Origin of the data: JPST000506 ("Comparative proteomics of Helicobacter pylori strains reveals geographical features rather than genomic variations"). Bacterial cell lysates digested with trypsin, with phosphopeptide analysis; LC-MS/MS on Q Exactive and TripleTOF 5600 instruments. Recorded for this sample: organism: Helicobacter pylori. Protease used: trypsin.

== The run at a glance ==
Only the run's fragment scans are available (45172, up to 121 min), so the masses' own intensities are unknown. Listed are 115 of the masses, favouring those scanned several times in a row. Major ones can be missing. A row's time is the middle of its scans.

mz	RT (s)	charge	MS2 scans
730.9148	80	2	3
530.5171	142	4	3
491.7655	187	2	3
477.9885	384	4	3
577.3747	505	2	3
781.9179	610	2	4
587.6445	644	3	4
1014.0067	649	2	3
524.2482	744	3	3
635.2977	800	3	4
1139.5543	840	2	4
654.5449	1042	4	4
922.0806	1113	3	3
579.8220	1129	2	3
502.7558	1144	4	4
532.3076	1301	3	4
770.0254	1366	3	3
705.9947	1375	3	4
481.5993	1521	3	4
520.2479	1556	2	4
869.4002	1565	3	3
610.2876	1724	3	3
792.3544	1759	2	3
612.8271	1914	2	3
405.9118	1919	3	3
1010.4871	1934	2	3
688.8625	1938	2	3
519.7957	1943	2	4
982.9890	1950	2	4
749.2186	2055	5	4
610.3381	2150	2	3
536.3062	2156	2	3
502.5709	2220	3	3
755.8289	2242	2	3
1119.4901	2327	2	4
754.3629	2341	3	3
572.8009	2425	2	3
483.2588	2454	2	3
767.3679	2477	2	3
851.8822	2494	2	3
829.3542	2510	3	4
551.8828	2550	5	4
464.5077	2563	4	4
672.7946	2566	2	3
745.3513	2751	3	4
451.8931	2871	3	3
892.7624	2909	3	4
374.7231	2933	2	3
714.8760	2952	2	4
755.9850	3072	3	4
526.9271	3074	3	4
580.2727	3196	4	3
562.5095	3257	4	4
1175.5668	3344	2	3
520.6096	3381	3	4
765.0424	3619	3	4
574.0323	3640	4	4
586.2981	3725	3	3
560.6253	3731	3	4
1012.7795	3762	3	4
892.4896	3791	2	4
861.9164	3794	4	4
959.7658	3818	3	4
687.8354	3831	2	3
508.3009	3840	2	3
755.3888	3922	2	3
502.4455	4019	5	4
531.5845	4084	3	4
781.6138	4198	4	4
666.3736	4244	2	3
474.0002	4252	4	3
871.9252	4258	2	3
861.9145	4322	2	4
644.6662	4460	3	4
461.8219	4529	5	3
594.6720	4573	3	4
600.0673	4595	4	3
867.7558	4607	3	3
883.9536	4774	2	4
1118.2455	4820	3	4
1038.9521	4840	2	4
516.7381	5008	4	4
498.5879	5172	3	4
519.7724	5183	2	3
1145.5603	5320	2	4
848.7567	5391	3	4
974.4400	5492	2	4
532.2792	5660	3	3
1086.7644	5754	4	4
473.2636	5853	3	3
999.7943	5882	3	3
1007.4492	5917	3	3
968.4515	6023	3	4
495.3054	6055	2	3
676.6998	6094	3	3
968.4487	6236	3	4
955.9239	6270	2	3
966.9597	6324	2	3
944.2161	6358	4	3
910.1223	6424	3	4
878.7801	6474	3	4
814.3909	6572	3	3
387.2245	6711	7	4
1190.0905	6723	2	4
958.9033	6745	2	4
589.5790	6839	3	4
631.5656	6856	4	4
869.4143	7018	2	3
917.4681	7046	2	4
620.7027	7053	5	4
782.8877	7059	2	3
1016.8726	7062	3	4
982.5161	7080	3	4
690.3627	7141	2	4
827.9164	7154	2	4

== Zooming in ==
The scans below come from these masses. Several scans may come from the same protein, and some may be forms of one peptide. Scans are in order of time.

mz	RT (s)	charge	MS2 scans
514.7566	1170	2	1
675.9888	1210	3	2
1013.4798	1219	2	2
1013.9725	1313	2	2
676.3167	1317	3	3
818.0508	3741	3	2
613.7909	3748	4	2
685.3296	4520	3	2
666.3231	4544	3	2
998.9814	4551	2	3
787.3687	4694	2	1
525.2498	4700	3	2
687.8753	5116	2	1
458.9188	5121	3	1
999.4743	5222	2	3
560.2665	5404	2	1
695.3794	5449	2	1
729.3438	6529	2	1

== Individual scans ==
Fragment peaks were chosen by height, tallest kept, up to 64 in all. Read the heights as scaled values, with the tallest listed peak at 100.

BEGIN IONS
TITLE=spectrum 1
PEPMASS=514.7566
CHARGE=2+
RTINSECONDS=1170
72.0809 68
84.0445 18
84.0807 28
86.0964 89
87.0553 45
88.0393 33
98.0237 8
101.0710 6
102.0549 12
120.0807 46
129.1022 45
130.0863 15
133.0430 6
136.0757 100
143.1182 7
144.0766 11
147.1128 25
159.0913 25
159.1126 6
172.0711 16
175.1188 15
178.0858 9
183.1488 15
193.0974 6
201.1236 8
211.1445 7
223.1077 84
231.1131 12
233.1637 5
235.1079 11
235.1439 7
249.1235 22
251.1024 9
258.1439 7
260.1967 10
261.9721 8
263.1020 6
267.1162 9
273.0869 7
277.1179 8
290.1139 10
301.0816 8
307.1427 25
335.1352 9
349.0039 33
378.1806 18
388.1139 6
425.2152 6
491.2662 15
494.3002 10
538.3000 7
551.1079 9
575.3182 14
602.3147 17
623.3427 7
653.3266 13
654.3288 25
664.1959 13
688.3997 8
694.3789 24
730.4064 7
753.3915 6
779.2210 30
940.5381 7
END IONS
ID: NGYAESFLK (prob. 99%)
From: 6-carboxy-5,6,7,8-tetrahydropterin synthase (HK440_05260, A0AAE7DU03)
Peaks accounted for: 136.0757 immonium Y, 86.0964 immonium L/I, 120.0807 immonium F, 87.0553 a1, 129.1022 y1-H2O, 84.0807 immonium K-NH3, 147.1128 y1, 307.1427 a3, 694.3789 y6, 84.0445 immonium E-H2O, 172.0711 b2, 130.0863 y1-NH3, 102.0549 immonium E, 144.0766 a2, 494.3002 y4, 260.1967 y2, 335.1352 b3, 623.3427 y5
Probable second peptide in the scan: EFVYLAC[Carbamidomethyl]K (2+, m/z 515.26): 277.1179 b2, 378.1806 y3, 491.2662 y4, 654.3288 y5, 753.3915 y6

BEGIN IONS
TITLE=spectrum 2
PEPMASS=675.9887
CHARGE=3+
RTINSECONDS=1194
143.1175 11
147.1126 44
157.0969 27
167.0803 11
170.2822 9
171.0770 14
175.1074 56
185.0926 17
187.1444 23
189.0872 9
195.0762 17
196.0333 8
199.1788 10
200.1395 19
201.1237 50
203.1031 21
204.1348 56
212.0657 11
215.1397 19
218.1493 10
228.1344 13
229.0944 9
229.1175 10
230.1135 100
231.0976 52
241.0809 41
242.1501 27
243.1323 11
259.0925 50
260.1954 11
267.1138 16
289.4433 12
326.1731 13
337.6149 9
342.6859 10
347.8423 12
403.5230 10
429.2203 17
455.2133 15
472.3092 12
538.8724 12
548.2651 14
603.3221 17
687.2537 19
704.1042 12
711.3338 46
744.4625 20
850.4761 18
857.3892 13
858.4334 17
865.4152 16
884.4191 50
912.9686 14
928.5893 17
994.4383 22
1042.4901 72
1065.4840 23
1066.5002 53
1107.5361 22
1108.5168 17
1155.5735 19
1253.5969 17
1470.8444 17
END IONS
ID: TTTQNNIIEHYYTENGK (prob. 90%)
From: SabA family sialic acid-binding adhesin (RGC63_07145, A0AAW9KWM8)
Peaks accounted for: 175.1074 a2, 204.1348 y2, 711.3338 y6, 147.1126 y1, 994.4383 y8-NH3, 203.1031 b2, 185.0926 b2-H2O, 1253.5969 y10, 548.2651 y5

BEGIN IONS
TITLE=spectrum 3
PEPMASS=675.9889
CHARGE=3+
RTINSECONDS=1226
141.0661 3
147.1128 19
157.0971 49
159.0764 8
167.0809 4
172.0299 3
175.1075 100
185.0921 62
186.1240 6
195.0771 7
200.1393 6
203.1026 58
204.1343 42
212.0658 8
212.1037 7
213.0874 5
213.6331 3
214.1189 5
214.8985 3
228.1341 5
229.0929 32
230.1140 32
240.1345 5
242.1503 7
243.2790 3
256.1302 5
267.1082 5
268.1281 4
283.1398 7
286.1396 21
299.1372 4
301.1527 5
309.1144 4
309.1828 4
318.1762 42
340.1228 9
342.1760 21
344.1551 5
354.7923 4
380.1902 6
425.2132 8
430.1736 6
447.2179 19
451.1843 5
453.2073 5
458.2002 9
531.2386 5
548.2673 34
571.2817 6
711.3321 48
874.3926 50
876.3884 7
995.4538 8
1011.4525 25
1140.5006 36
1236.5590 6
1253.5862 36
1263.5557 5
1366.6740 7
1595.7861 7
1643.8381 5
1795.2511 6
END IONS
The same precursor as scan 2. The peaks in common include that scan's b2, y1, y2, y5, y6 and y10.
ID: TTTQNNIIEHYYTENGK (prob. 99%)
From: SabA family sialic acid-binding adhesin (RGC63_07145, A0AAW9KWM8)
Peaks accounted for: 175.1075 a2, 185.0921 b2-H2O, 203.1026 b2, 874.3926 y7, 711.3321 y6, 318.1762 y3, 204.1343 y2, 1140.5006 y9, 1253.5862 y10, 548.2673 y5, 229.0929 int NN, 230.1140 int TQ, 1011.4525 y8, 342.1760 int NNI, 286.1396 b3-H2O, 147.1128 y1, 447.2179 y4, 458.2002 int TQNN, 1366.6740 y11, 212.1037 int TQ-H2O, 1236.5590 y10-NH3, 186.1240 y2-H2O, 380.1902 int IEH, 430.1736 int EHY, 200.1393 int NI-CO, 267.1082 int EH, 531.2386 y5-NH3, 301.1527 y3-NH3, 344.1551 int TQN, 228.1341 int NI

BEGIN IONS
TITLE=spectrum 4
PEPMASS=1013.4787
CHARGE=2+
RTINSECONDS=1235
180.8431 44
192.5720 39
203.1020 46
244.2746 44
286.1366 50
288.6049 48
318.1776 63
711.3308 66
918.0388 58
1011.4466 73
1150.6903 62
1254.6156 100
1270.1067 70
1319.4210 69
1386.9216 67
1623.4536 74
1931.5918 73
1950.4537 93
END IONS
Same neutral mass as scan 3, at another charge and at about the same time. Shared peaks include scan 3's b2, y3, y6 and y8.
ID: TTTQNNIIEHYYTENGK (prob. 90%)
From: SabA family sialic acid-binding adhesin (RGC63_07145, A0AAW9KWM8)
Peaks accounted for: 1011.4466 y8, 711.3308 y6, 318.1776 y3, 286.1366 b3-H2O, 203.1020 b2

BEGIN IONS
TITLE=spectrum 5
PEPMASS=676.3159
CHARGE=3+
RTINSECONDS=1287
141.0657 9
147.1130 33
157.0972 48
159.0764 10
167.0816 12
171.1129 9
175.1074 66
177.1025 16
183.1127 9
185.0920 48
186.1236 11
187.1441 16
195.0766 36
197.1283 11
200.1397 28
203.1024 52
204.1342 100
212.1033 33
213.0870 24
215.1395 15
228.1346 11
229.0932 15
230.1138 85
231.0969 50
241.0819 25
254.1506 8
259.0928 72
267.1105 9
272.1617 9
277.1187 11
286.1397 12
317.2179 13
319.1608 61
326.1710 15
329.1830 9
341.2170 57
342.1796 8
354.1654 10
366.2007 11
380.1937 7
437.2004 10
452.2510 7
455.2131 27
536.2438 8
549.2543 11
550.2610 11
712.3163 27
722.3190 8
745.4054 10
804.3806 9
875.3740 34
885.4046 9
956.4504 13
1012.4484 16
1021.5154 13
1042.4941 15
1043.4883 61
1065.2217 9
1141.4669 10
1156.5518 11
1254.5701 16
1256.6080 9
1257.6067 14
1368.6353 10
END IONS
Relative to scan 3, the neutral mass is about 0.98 Da heavier. Shared peaks include scan 3's b2, y1 and y2. Shifted by that mass: scan 3's y3 to 319.1608, y5 to 549.2543, y6 to 712.3163, y7 to 875.3740, y8 to 1012.4484.
ID: TTTQNNIIEHYYTEN[Deamidated]GK (prob. 99%)
From: SabA family sialic acid-binding adhesin (RGC63_07145, A0AAW9KWM8)
Peaks accounted for: 204.1342 y2, 175.1074 a2, 319.1608 y3, 341.2170 int NII, 203.1024 b2, 185.0920 b2-H2O, 875.3740 y7, 147.1130 y1, 712.3163 y6, 1012.4484 y8, 1254.5701 y10, 286.1397 b3-H2O, 186.1236 y2-H2O, 549.2543 y5, 1141.4669 y9, 342.1796 int NNI, 380.1937 int IEH

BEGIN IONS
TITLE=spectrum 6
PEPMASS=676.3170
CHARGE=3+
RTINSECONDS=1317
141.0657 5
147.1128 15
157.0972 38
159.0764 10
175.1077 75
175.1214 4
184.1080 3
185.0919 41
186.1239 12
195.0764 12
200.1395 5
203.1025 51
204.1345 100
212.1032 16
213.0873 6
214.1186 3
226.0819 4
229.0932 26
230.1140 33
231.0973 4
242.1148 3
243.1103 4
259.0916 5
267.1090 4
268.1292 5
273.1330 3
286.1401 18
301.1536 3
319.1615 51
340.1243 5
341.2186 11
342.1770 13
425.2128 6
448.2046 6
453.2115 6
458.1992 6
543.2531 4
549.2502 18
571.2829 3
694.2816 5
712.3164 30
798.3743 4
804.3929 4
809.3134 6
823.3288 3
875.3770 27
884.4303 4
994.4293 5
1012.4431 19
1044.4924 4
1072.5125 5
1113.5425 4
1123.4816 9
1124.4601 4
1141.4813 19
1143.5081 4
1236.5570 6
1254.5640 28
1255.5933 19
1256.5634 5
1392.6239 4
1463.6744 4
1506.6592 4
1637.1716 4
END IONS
The same precursor as scan 5. The peaks in common include that scan's y2, y3, y5, y6, y7, y8, y9 and y10.
ID: TTTQNNIIEHYYTEN[Deamidated]GK (prob. 99%)
From: SabA family sialic acid-binding adhesin (RGC63_07145, A0AAW9KWM8)
Peaks accounted for: 204.1345 y2, 175.1077 a2, 319.1615 y3, 203.1025 b2, 185.0919 b2-H2O, 230.1140 int TQ, 712.3164 y6, 1254.5640 y10, 875.3770 y7, 229.0932 int NN, 1141.4813 y9, 1012.4431 y8, 286.1401 b3-H2O, 549.2502 y5, 212.1032 int TQ-H2O, 147.1128 y1, 342.1770 int NNI, 186.1239 y2-H2O, 341.2186 int NII, 448.2046 y4, 1236.5570 y10-H2O, 458.1992 int TQNN, 213.0873 int TE-H2O, 994.4293 y8-H2O, 267.1090 int EH, 543.2531 int IEHY, 243.1103 int QN, 1124.4601 y9-NH3, 231.0973 int TE, 1463.6744 y12-H2O, 798.3743 y13++, 301.1536 y3-H2O

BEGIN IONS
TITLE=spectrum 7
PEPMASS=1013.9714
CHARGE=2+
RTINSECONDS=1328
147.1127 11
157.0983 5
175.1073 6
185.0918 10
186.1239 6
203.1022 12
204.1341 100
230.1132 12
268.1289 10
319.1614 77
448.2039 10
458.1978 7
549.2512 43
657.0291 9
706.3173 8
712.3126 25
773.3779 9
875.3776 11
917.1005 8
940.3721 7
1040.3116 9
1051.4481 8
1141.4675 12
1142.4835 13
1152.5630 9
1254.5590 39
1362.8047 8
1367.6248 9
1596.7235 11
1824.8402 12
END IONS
Same neutral mass as scan 6, at another charge and at about the same time. Recurring here: scan 6's y1, y2, y3, y4, y5, y6, y7 and y10.
ID: TTTQNNIIEHYYTEN[Deamidated]GK (prob. 99%)
From: SabA family sialic acid-binding adhesin (RGC63_07145, A0AAW9KWM8)
Peaks accounted for: 204.1341 y2, 319.1614 y3, 549.2512 y5, 1254.5590 y10, 712.3126 y6, 203.1022 b2, 1824.8402 y15, 230.1132 int TQ, 875.3776 y7, 147.1127 y1, 185.0918 b2-H2O, 448.2039 y4, 1152.5630 b10, 773.3779 b7, 458.1978 int TQNN, 175.1073 a2, 186.1239 y2-H2O

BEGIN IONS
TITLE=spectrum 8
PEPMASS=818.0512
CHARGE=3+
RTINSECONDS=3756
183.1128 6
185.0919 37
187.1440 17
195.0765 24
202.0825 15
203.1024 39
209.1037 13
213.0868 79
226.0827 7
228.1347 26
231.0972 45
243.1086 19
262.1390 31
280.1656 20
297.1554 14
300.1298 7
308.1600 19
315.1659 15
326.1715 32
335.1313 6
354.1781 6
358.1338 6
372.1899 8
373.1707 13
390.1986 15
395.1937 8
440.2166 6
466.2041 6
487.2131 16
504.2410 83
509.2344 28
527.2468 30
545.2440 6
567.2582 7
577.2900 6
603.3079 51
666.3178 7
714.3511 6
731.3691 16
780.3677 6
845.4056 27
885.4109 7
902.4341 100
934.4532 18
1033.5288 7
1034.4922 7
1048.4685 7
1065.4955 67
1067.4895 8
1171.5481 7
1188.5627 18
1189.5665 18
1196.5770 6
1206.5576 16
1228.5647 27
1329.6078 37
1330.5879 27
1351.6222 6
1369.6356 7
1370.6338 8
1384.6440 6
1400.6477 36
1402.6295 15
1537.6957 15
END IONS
ID: ETLNSLEQHTAYYGNQVNQDK (prob. 99%)
From: SabA family sialic acid-binding adhesin (RGC63_07145, A0AAW9KWM8)
Peaks accounted for: 902.4341 y8, 504.2410 y4, 213.0868 b2-H2O, 1065.4955 y9, 603.3079 y5, 231.0972 b2, 203.1024 a2, 1400.6477 y12, 326.1715 b3-H2O, 262.1390 y2, 527.2468 b5-H2O, 845.4056 y7, 1228.5647 y10, 228.1347 int LN, 243.1086 int NQ, 731.3691 y6, 1206.5576 b11-H2O, 487.2131 y4-NH3, 202.0825 int NS, 390.1986 y3, 315.1659 int LNS, 1537.6957 y13, 297.1554 int LNS-H2O, 373.1707 y3-NH3, 372.1899 y3-H2O, 1370.6338 b12-NH3, 885.4109 y8-NH3, 1048.4685 y9-NH3, 1369.6356 b12-H2O, 300.1298 int GNQ, 1034.4922 b9-H2O, 440.2166 b4-H2O, 714.3511 y6-NH3, 358.1338 int NQD

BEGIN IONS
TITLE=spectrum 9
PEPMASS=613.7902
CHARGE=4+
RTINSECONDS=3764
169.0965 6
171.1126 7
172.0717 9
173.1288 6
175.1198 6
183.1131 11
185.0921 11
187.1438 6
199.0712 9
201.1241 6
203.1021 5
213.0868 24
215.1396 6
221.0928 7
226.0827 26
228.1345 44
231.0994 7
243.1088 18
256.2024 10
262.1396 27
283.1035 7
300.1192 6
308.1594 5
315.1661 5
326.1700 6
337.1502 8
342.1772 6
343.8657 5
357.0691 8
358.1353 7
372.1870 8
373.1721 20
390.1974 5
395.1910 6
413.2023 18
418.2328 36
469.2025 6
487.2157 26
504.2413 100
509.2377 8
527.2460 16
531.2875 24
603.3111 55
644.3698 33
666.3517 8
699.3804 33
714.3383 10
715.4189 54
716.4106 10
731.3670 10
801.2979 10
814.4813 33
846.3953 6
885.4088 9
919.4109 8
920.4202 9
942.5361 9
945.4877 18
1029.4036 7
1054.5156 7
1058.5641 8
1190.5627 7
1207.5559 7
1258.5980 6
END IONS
The same neutral mass as scan 8, in a different charge state and at about the same time. Recurring here: scan 8's b2, y2, y3, y4, y5 and y6.
ID: ETLNSLEQHTAYYGNQVNQDK (prob. 90%)
From: SabA family sialic acid-binding adhesin (RGC63_07145, A0AAW9KWM8)
Peaks accounted for: 504.2413 y4, 603.3111 y5, 262.1396 y2, 487.2157 y4-NH3, 213.0868 b2-H2O, 373.1721 y3-NH3, 527.2460 b5-H2O, 731.3670 y6, 714.3383 y6-NH3, 885.4088 y8-NH3, 372.1870 y3-H2O, 358.1353 int NQD, 231.0994 b2, 1207.5559 b11-NH3, 326.1700 b3-H2O, 342.1772 int NQV, 315.1661 int LNS, 390.1974 y3, 203.1021 a2

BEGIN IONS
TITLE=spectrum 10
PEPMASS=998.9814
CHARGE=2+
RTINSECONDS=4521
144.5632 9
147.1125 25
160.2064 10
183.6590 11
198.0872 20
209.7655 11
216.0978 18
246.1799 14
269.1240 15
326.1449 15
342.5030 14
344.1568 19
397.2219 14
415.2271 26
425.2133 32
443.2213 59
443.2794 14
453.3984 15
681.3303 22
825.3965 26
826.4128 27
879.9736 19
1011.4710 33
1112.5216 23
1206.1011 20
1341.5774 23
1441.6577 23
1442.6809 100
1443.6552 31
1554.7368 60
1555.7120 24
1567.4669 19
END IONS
ID: AGSAGVITNNTWGSGC[Carbamidomethyl]AFVK (prob. 99%)
From: SabA family sialic acid-binding adhesin (RGC63_07145, A0AAW9KWM8)
Peaks accounted for: 1554.7368 y14, 443.2213 b6, 1011.4710 y9, 425.2133 b6-H2O, 825.3965 y8, 415.2271 a6, 147.1125 y1, 1441.6577 y13, 1112.5216 y10, 681.3303 y6, 198.0872 b3-H2O, 344.1568 b5, 216.0978 b3, 269.1240 b4-H2O, 326.1449 b5-H2O, 246.1799 y2

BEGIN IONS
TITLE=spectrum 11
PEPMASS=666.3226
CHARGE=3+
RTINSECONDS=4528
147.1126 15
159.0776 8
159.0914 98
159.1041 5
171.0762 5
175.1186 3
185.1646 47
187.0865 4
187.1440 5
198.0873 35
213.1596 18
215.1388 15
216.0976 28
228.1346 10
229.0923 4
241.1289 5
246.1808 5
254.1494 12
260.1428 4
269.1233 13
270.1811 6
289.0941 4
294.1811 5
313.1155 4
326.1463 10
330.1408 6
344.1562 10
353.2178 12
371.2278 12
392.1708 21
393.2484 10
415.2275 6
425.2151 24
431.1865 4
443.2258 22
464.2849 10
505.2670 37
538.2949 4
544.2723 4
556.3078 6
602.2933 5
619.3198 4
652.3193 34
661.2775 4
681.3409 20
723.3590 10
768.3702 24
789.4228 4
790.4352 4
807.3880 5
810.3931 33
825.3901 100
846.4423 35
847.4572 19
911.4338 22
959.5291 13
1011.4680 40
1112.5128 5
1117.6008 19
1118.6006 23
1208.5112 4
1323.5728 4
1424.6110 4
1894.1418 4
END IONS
Same neutral mass as scan 10, at another charge and at about the same time. The peaks in common include scan 10's b5, b6, y1, y2, y6, y8, y9 and y10.
ID: AGSAGVITNNTWGSGC[Carbamidomethyl]AFVK (prob. 99%)
From: SabA family sialic acid-binding adhesin (RGC63_07145, A0AAW9KWM8)
Peaks accounted for: 825.3901 y8, 159.0914 immonium W, 185.1646 int VI-CO, 1011.4680 y9, 198.0873 b3-H2O, 216.0976 b3, 425.2151 b6-H2O, 768.3702 y7, 443.2258 b6, 681.3409 y6, 213.1596 int VI, 147.1126 y1, 215.1388 int IT, 269.1233 b4-H2O, 371.2278 int GVIT, 393.2484 y3, 464.2849 y4, 344.1562 b5, 326.1463 b5-H2O, 228.1346 int AGV, 159.0776 int SA, 556.3078 b7, 415.2275 a6, 330.1408 int TNN, 270.1811 int GVI, 246.1808 y2, 1112.5128 y10, 807.3880 y8-H2O, 187.1440 int IT-CO, 538.2949 b7-H2O, 229.0923 int NN, 1323.5728 y12-NH3, 431.1865 int TNNT, 289.0941 int GC[Carbamidomethyl]A, 1424.6110 y13-NH3

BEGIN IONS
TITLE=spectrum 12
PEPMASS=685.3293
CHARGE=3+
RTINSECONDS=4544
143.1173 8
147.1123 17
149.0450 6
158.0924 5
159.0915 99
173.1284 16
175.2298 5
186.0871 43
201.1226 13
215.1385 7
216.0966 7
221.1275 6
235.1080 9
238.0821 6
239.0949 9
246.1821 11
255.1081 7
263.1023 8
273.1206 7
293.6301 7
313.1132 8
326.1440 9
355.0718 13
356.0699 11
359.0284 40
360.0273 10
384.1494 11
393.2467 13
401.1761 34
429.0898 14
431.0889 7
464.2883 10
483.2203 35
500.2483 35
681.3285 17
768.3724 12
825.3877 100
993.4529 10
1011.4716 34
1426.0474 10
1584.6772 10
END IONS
Relative to scan 10, the neutral mass is about 57.02 Da heavier. Shared peaks include that scan's y1, y2, y6, y8 and y9. Shifted by that mass: scan 10's b3 to 273.1206, b5 to 401.1761, b6 to 500.2483.
ID: [Carbamidomethyl]-AGSAGVITNNTWGSGC[Carbamidomethyl]AFVK (prob. 70%)
From: SabA family sialic acid-binding adhesin (RGC63_07145, A0AAW9KWM8), if the peptide is right
Peaks accounted for: 825.3877 y8, 159.0915 immonium W, 186.0871 b2, 500.2483 b6, 401.1761 b5, 1011.4716 y9, 147.1123 y1, 681.3285 y6, 393.2467 y3, 768.3724 y7, 246.1821 y2, 464.2883 y4, 993.4529 y9-H2O, 326.1440 b4-H2O, 215.1385 int IT, 216.0966 int TN, 273.1206 b3, 255.1081 b3-H2O, 158.0924 a2

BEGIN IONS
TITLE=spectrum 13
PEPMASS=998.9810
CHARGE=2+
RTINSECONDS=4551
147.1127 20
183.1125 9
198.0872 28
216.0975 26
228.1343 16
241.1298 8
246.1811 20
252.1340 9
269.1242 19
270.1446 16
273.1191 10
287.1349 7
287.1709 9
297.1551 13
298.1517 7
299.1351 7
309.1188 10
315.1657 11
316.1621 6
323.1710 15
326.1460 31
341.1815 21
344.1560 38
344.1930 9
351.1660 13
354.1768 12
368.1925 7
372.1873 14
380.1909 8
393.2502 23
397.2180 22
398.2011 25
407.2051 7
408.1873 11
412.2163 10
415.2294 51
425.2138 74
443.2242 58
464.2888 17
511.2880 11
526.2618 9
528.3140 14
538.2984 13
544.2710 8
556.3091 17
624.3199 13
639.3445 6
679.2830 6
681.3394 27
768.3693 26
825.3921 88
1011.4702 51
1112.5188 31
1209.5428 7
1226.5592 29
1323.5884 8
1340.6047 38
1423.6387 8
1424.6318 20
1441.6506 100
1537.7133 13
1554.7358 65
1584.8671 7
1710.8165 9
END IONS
The same precursor as scan 10. Recurring here: that scan's y1, y2, y6, y8, y9, y10, y13 and y14.
ID: AGSAGVITNNTWGSGC[Carbamidomethyl]AFVK (prob. 99%)
From: SabA family sialic acid-binding adhesin (RGC63_07145, A0AAW9KWM8)
Peaks accounted for: 1441.6506 y13, 825.3921 y8, 425.2138 b6-H2O, 1554.7358 y14, 443.2242 b6, 1011.4702 y9, 415.2294 a6, 344.1560 b5, 1340.6047 y12, 326.1460 b5-H2O, 1112.5188 y10, 1226.5592 y11, 198.0872 b3-H2O, 681.3394 y6, 768.3693 y7, 216.0975 b3, 393.2502 y3, 246.1811 y2, 1424.6318 y13-NH3, 147.1127 y1, 269.1242 b4-H2O, 464.2888 y4, 556.3091 b7, 228.1343 int AGV, 528.3140 a7, 1537.7133 y14-NH3, 538.2984 b7-H2O, 624.3199 y5, 315.1657 int SAGV, 273.1191 int GSAG, 1710.8165 y16, 1423.6387 y13-H2O, 1323.5884 y12-NH3, 1209.5428 y11-NH3, 287.1349 b4, 639.3445 b8-H2O, 316.1621 a5

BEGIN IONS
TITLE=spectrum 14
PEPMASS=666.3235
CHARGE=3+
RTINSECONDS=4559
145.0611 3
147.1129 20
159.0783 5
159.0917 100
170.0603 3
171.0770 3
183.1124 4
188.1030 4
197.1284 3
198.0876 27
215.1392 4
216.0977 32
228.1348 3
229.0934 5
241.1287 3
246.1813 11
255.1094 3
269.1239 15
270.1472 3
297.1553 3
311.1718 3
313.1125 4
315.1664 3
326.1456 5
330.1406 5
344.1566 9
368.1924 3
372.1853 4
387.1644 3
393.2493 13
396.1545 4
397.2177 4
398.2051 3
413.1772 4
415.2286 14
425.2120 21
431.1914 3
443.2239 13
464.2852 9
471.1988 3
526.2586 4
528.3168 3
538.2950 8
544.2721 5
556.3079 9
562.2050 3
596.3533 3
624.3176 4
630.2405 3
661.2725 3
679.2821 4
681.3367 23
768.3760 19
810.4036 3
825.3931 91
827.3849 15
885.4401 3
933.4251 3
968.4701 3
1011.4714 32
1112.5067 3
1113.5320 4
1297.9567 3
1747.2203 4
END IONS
The same neutral mass as scan 10, at another charge. Shared peaks include that scan's b3, b5, b6, y1, y2, y6, y8 and y9.
ID: AGSAGVITNNTWGSGC[Carbamidomethyl]AFVK (prob. 99%)
From: SabA family sialic acid-binding adhesin (RGC63_07145, A0AAW9KWM8)
Peaks accounted for: 159.0917 immonium W, 825.3931 y8, 1011.4714 y9, 216.0977 b3, 198.0876 b3-H2O, 681.3367 y6, 425.2120 b6-H2O, 147.1129 y1, 768.3760 y7, 269.1239 b4-H2O, 415.2286 a6, 443.2239 b6, 393.2493 y3, 246.1813 y2, 464.2852 y4, 344.1566 b5, 556.3079 b7, 538.2950 b7-H2O, 330.1406 int TNN, 229.0934 int NN, 326.1456 b5-H2O, 188.1030 a3, 624.3176 y5, 215.1392 int IT, 968.4701 b11-H2O, 145.0611 int GS, 197.1284 y3++, 228.1348 int AGV, 528.3168 a7, 431.1914 int TNNT, 885.4401 b10, 315.1664 int SAGV

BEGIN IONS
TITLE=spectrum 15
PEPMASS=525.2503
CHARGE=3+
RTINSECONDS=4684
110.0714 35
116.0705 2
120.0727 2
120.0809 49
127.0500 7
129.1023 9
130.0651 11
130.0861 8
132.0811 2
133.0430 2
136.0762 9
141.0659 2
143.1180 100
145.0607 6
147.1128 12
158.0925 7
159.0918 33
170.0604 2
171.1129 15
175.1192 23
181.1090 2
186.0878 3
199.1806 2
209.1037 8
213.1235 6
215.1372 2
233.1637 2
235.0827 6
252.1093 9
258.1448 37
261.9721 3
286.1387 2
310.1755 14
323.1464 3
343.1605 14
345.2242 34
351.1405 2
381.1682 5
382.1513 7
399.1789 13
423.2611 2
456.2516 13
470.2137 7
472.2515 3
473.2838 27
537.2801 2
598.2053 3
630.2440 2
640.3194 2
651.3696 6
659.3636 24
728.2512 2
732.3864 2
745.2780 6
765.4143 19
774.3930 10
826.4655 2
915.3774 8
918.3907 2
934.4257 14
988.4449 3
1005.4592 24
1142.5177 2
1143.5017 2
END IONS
ID: GLFNHAC[Carbamidomethyl]DWQGLR (prob. 99%)
From: Ribonucleoside-diphosphate reductase subunit alpha (nrdA, Q9ZLF9)
Peaks accounted for: 143.1180 a2, 120.0809 immonium F, 110.0714 immonium H, 345.2242 y3, 159.0918 immonium W, 473.2838 y4, 659.3636 y5, 1005.4592 y8, 175.1192 y1, 171.1129 b2, 934.4257 y7, 399.1789 int FNH, 774.3930 y6, 252.1093 int NH, 209.1037 int HA, 915.3774 b8, 470.2137 int FNHA, 158.0925 y1-NH3, 186.0878 int QG, 323.1464 int NHA, 181.1090 int HA-CO, 640.3194 b6, 133.0430 immonium C(cam), 1142.5177 y9

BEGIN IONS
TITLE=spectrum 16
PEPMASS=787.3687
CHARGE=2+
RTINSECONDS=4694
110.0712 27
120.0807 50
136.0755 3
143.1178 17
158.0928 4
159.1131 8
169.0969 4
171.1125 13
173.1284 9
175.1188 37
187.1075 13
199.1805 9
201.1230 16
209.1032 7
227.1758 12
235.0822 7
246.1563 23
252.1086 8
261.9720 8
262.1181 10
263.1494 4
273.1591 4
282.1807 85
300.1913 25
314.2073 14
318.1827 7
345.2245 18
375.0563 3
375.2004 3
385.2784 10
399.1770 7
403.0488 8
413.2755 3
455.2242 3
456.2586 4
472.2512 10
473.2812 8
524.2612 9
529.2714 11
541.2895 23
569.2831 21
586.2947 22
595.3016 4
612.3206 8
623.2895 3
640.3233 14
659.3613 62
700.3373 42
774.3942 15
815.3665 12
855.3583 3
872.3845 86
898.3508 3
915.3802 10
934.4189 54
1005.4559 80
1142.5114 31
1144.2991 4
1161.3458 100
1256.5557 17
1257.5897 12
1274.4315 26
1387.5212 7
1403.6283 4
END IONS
Same neutral mass as scan 15, in a different charge state and at about the same time. The peaks in common include scan 15's y1, y3, y4, y5, y6, y7, y8 and y9.
ID: GLFNHAC[Carbamidomethyl]DWQGLR (prob. 99%)
From: Ribonucleoside-diphosphate reductase subunit alpha (nrdA, Q9ZLF9)
Peaks accounted for: 1005.4559 y8, 659.3613 y5, 934.4189 y7, 120.0807 immonium F, 175.1188 y1, 1142.5114 y9, 110.0712 immonium H, 541.2895 a5, 569.2831 b5, 345.2245 y3, 143.1178 a2, 1256.5557 y10, 774.3942 y6, 640.3233 b6, 171.1125 b2, 262.1181 int FN, 915.3802 b8, 612.3206 a6, 252.1086 int NH, 473.2812 y4, 209.1032 int HA, 399.1770 int FNH, 318.1827 b3, 158.0928 y1-NH3, 456.2586 y4-NH3, 1403.6283 y11, 375.2004 int LFN, 623.2895 b6-NH3, 898.3508 b8-NH3

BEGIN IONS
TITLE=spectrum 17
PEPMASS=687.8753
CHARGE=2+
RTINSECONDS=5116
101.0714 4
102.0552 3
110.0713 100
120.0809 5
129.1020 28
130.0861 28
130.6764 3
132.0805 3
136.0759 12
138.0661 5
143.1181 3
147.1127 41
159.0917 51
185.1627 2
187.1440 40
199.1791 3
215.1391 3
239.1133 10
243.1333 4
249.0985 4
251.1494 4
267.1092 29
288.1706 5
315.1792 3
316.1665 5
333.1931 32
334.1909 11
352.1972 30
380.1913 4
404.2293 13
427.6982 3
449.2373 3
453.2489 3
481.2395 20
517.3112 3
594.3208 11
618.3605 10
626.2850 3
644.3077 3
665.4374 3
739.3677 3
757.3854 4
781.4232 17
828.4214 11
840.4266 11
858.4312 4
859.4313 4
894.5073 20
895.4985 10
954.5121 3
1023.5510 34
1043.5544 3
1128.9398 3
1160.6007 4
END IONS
ID: TLHEIYTLAWK (prob. 99%)
From: Ribonucleoside-diphosphate reductase subunit alpha (nrdA, Q9ZLF9)
Peaks accounted for: 110.0713 immonium H, 159.0917 immonium W, 147.1127 y1, 187.1440 a2, 1023.5510 y8, 333.1931 y2, 352.1972 b3, 267.1092 int HE, 129.1020 y1-H2O, 130.0861 y1-NH3, 894.5073 y7, 481.2395 b4, 781.4232 y6, 404.2293 y3, 136.0759 immonium Y, 840.4266 b7-H2O, 594.3208 b5, 334.1909 b3-H2O, 239.1133 int HE-CO, 618.3605 y5, 316.1665 y2-NH3, 251.1494 int LH, 1160.6007 y9, 380.1913 int LHE, 249.0985 int HE-H2O, 757.3854 b6, 243.1333 int EI, 859.4313 b7 iso1, 858.4312 b7, 215.1391 b2, 739.3677 b6-H2O, 517.3112 y4, 102.0552 immonium E, 449.2373 int YTLA, 315.1792 y2-H2O

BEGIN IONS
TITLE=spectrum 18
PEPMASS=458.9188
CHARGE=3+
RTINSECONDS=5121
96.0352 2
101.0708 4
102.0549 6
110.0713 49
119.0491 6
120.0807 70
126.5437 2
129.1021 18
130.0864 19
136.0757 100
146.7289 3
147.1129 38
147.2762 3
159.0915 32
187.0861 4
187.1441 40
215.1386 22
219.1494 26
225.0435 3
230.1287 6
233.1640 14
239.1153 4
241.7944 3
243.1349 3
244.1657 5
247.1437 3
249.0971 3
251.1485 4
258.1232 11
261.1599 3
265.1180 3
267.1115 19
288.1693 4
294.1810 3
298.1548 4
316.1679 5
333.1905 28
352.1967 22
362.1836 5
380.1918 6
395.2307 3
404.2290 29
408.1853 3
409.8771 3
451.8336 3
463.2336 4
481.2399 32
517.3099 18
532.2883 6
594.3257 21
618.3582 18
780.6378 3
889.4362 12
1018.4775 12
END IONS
Same neutral mass as scan 17, at another charge and at about the same time. The peaks in common include scan 17's b3, b4, b5, y1, y2, y3, y4 and y5.
ID: TLHEIYTLAWK (prob. 99%)
From: Ribonucleoside-diphosphate reductase subunit alpha (nrdA, Q9ZLF9)
Peaks accounted for: 136.0757 immonium Y, 110.0713 immonium H, 187.1441 a2, 147.1129 y1, 481.2399 b4, 159.0915 immonium W, 404.2290 y3, 333.1905 y2, 215.1386 b2, 352.1967 b3, 594.3257 b5, 130.0864 y1-NH3, 517.3099 y4, 129.1021 y1-H2O, 618.3582 y5, 258.1232 int AW, 230.1287 int AW-CO, 102.0549 immonium E, 380.1918 int LHE, 362.1836 int LHE-H2O, 316.1679 y2-NH3, 251.1485 int LH, 463.2336 b4-H2O, 265.1180 int YT, 243.1349 int EI
Probable second peptide in the scan: VFLEDEIHTFK (3+, m/z 459.91): 247.1437 b2, 294.1810 y2, 395.2307 y3, 532.2883 y4, 889.4362 y7, 1018.4775 y8

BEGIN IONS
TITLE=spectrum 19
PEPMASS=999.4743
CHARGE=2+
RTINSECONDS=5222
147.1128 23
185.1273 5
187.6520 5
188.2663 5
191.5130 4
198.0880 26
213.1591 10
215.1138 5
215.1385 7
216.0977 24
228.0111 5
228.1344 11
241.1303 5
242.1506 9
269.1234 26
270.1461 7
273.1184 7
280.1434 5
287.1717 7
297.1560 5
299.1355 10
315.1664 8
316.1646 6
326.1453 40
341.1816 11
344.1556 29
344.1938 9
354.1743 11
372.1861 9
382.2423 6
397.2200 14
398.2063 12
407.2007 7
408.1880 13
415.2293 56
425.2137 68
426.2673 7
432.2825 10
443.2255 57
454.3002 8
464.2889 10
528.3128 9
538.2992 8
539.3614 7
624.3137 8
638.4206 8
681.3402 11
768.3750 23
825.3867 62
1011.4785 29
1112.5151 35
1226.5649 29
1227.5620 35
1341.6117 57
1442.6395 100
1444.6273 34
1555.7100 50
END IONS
Relative to scan 14, this peptide measures about 0.99 Da heavier. Recurring here: that scan's b6, y1, y4, y5, y6, y7, y8 and y9.
ID: AGSAGVITN[Deamidated]NTWGSGC[Carbamidomethyl]AFVK (prob. 75%); else AGSAGVITNN[Deamidated]TWGSGC[Carbamidomethyl]AFVK (prob. 25%)
From: SabA family sialic acid-binding adhesin (RGC63_07145, A0AAW9KWM8)
Peaks accounted for (first sequence): 1442.6395 y13, 425.2137 b6-H2O, 825.3867 y8, 1341.6117 y12, 443.2255 b6, 415.2293 a6, 1555.7100 y14, 326.1453 b5-H2O, 1112.5151 y10, 1227.5620 y11 iso1, 1011.4785 y9, 344.1556 b5, 1226.5649 y11, 198.0880 b3-H2O, 269.1234 b4-H2O, 216.0977 b3, 147.1128 y1, 768.3750 y7, 228.1344 int AGV, 681.3402 y6, 213.1591 int VI, 464.2889 y4, 315.1664 int SAGV, 624.3137 y5, 538.2992 b7-H2O, 273.1184 int GSAG, 215.1385 int IT, 316.1646 a5

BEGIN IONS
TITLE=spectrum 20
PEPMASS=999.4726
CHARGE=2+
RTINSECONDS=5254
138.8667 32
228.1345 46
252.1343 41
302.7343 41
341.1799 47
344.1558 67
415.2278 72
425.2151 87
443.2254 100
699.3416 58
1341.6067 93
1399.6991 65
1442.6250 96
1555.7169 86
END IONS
ID: AGSAGVITNN[Deamidated]TWGSGC[Carbamidomethyl]AFVK (prob. 30%); else AGSAGVITN[Deamidated]NTWGSGC[Carbamidomethyl]AFVK (prob. 25%)
From: SabA family sialic acid-binding adhesin (RGC63_07145, A0AAW9KWM8), if the peptide is right
Peaks accounted for (first sequence): 443.2254 b6, 1442.6250 y13, 1341.6067 y12, 425.2151 b6-H2O, 1555.7169 y14, 415.2278 a6, 344.1558 b5, 228.1345 int AGV

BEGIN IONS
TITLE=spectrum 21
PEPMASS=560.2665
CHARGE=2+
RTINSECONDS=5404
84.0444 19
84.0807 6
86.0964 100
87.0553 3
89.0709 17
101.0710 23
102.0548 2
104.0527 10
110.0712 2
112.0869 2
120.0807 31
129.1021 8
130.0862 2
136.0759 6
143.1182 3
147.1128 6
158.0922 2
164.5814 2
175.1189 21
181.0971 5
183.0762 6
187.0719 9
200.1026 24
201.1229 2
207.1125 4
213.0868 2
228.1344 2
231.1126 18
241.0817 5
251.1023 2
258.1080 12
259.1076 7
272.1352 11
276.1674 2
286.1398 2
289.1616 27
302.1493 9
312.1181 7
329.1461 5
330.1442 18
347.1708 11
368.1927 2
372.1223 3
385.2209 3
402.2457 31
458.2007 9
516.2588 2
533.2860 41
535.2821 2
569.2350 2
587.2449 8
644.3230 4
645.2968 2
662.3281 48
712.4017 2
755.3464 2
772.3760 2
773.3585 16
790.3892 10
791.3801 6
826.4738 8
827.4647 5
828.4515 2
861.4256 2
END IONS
ID: [Gln->pyro-Glu]-QFAQEMLNR (prob. 99%)
From: SabA family sialic acid-binding adhesin (RGC63_07145, A0AAW9KWM8)
Peaks accounted for: 86.0964 immonium L/I, 662.3281 y5, 533.2860 y4, 402.2457 y3, 120.0807 immonium F, 289.1616 y2, 200.1026 int AQ, 101.0710 immonium Q, 175.1189 y1, 84.0444 a1, 330.1442 b3, 231.1126 a2, 773.3585 y6-NH3, 258.1080 int QE, 347.1708 int FAQ, 272.1352 y2-NH3, 104.0527 immonium M, 790.3892 y6, 302.1493 a3, 458.2007 b4, 587.2449 b5, 259.1076 b2, 329.1461 int AQE, 644.3230 y5-H2O, 87.0553 immonium N, 385.2209 y3-NH3, 516.2588 y4-NH3, 112.0869 immonium R-NH3, 228.1344 int LN, 102.0548 immonium E, 569.2350 b5-H2O, 861.4256 y7, 645.2968 y5-NH3, 158.0922 y1-NH3, 772.3760 y6-H2O

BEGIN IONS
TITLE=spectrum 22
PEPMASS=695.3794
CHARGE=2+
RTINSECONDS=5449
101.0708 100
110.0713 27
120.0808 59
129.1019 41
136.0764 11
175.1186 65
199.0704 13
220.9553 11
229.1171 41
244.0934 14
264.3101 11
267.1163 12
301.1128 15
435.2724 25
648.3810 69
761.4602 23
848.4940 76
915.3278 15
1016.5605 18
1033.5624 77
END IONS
ID: IDQGQSLNVFLR (prob. 50%); else IDQGQSINVFLR (prob. 50%)
From: Ribonucleoside-diphosphate reductase subunit alpha (nrdA, Q9ZLF9)
Peaks accounted for (first sequence): 101.0708 immonium Q, 1033.5624 y9, 848.4940 y7, 648.3810 y5, 175.1186 y1, 120.0808 immonium F, 229.1171 b2, 435.2724 y3, 761.4602 y6, 1016.5605 y9-NH3, 301.1128 int DQG, 244.0934 int DQ

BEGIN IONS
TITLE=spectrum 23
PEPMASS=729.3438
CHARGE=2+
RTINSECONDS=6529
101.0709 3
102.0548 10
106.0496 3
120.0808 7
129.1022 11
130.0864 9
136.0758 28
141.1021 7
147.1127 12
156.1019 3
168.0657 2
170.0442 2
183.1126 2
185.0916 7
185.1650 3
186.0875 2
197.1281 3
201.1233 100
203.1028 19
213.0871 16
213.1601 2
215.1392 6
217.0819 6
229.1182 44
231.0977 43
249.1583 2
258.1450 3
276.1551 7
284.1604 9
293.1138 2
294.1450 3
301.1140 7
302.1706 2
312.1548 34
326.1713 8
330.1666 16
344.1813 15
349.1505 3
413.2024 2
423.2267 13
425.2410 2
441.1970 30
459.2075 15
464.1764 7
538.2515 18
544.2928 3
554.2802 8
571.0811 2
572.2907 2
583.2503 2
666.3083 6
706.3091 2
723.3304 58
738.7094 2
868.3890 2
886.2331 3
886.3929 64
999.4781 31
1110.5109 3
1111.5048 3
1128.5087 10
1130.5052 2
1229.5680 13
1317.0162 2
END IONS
ID: DLTELYGQDFEK (prob. 99%)
From: Ribonucleoside-diphosphate reductase subunit alpha (nrdA, Q9ZLF9)
Peaks accounted for: 201.1233 a2, 886.3929 y7, 723.3304 y6, 229.1182 b2, 231.0977 int TE, 312.1548 b3-H2O, 999.4781 y8, 441.1970 b4-H2O, 136.0758 immonium Y, 203.1028 int TE-CO, 538.2515 y4, 213.0871 int TE-H2O, 330.1666 b3, 459.2075 b4, 344.1813 int LTE, 423.2267 y3, 1229.5680 y10, 147.1127 y1, 129.1022 y1-H2O, 102.0548 immonium E, 130.0864 y1-NH3, 326.1713 int LTE-H2O, 554.2802 b5-H2O, 120.0808 immonium F, 301.1140 int GQD, 464.1764 int YGQD, 276.1551 y2, 215.1392 int LT, 666.3083 y5, 258.1450 y2-H2O, 197.1281 int LT-H2O, 101.0709 immonium Q, 1111.5048 y9-H2O iso1, 349.1505 int YGQ, 1110.5109 y9-H2O, 706.3091 y6-NH3, 572.2907 b5, 186.0875 int GQ, 868.3890 y7-H2O, 302.1706 a3

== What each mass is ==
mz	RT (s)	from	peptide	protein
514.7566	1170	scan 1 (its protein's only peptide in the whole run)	NGYAESFLK	6-carboxy-5,6,7,8-tetrahydropterin synthase (A0AAE7DU03) (rests on one peptide)
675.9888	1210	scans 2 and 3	TTTQNNIIEHYYTENGK	SabA family sialic acid-binding adhesin (A0AAW9KWM8)
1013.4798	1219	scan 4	TTTQNNIIEHYYTENGK	SabA family sialic acid-binding adhesin (A0AAW9KWM8)
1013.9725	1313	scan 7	TTTQNNIIEHYYTEN[Deamidated]GK	SabA family sialic acid-binding adhesin (A0AAW9KWM8)
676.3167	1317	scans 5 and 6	TTTQNNIIEHYYTEN[Deamidated]GK	SabA family sialic acid-binding adhesin (A0AAW9KWM8)
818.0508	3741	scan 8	ETLNSLEQHTAYYGNQVNQDK	SabA family sialic acid-binding adhesin (A0AAW9KWM8)
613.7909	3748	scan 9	ETLNSLEQHTAYYGNQVNQDK	SabA family sialic acid-binding adhesin (A0AAW9KWM8)
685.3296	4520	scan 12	[Carbamidomethyl]-AGSAGVITNNTWGSGC[Carbamidomethyl]AFVK (uncertain)	SabA family sialic acid-binding adhesin (A0AAW9KWM8), if the peptide is right
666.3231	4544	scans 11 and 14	AGSAGVITNNTWGSGC[Carbamidomethyl]AFVK	SabA family sialic acid-binding adhesin (A0AAW9KWM8)
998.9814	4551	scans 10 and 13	AGSAGVITNNTWGSGC[Carbamidomethyl]AFVK	SabA family sialic acid-binding adhesin (A0AAW9KWM8)
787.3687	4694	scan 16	GLFNHAC[Carbamidomethyl]DWQGLR	nrdA
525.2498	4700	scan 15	GLFNHAC[Carbamidomethyl]DWQGLR	nrdA
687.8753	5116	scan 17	TLHEIYTLAWK	nrdA
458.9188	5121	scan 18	TLHEIYTLAWK	nrdA
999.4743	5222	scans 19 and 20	AGSAGVITN[Deamidated]NTWGSGC[Carbamidomethyl]AFVK (site uncertain)	SabA family sialic acid-binding adhesin (A0AAW9KWM8)
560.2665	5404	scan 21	[Gln->pyro-Glu]-QFAQEMLNR	SabA family sialic acid-binding adhesin (A0AAW9KWM8)
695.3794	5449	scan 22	IDQGQSLNVFLR (I or L uncertain)	nrdA
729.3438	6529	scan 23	DLTELYGQDFEK	nrdA

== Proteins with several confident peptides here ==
- Scans 2, 3, 4, 5, 6, 7, 8, 9, 10, 11, 13, 14, 19 and 21: 4 peptides of SabA family sialic acid-binding adhesin (RGC63_07145, A0AAW9KWM8). These scans cover residues 212-228, 342-350 and 384-424 of its 511 residues. Scans 12 and 20 may belong here too.
- Scans 15, 16, 17, 18, 22 and 23: 4 peptides of Ribonucleoside-diphosphate reductase subunit alpha (nrdA, Q9ZLF9). These scans cover residues 354-365, 629-641, 727-738 and 746-756 of its 788 residues.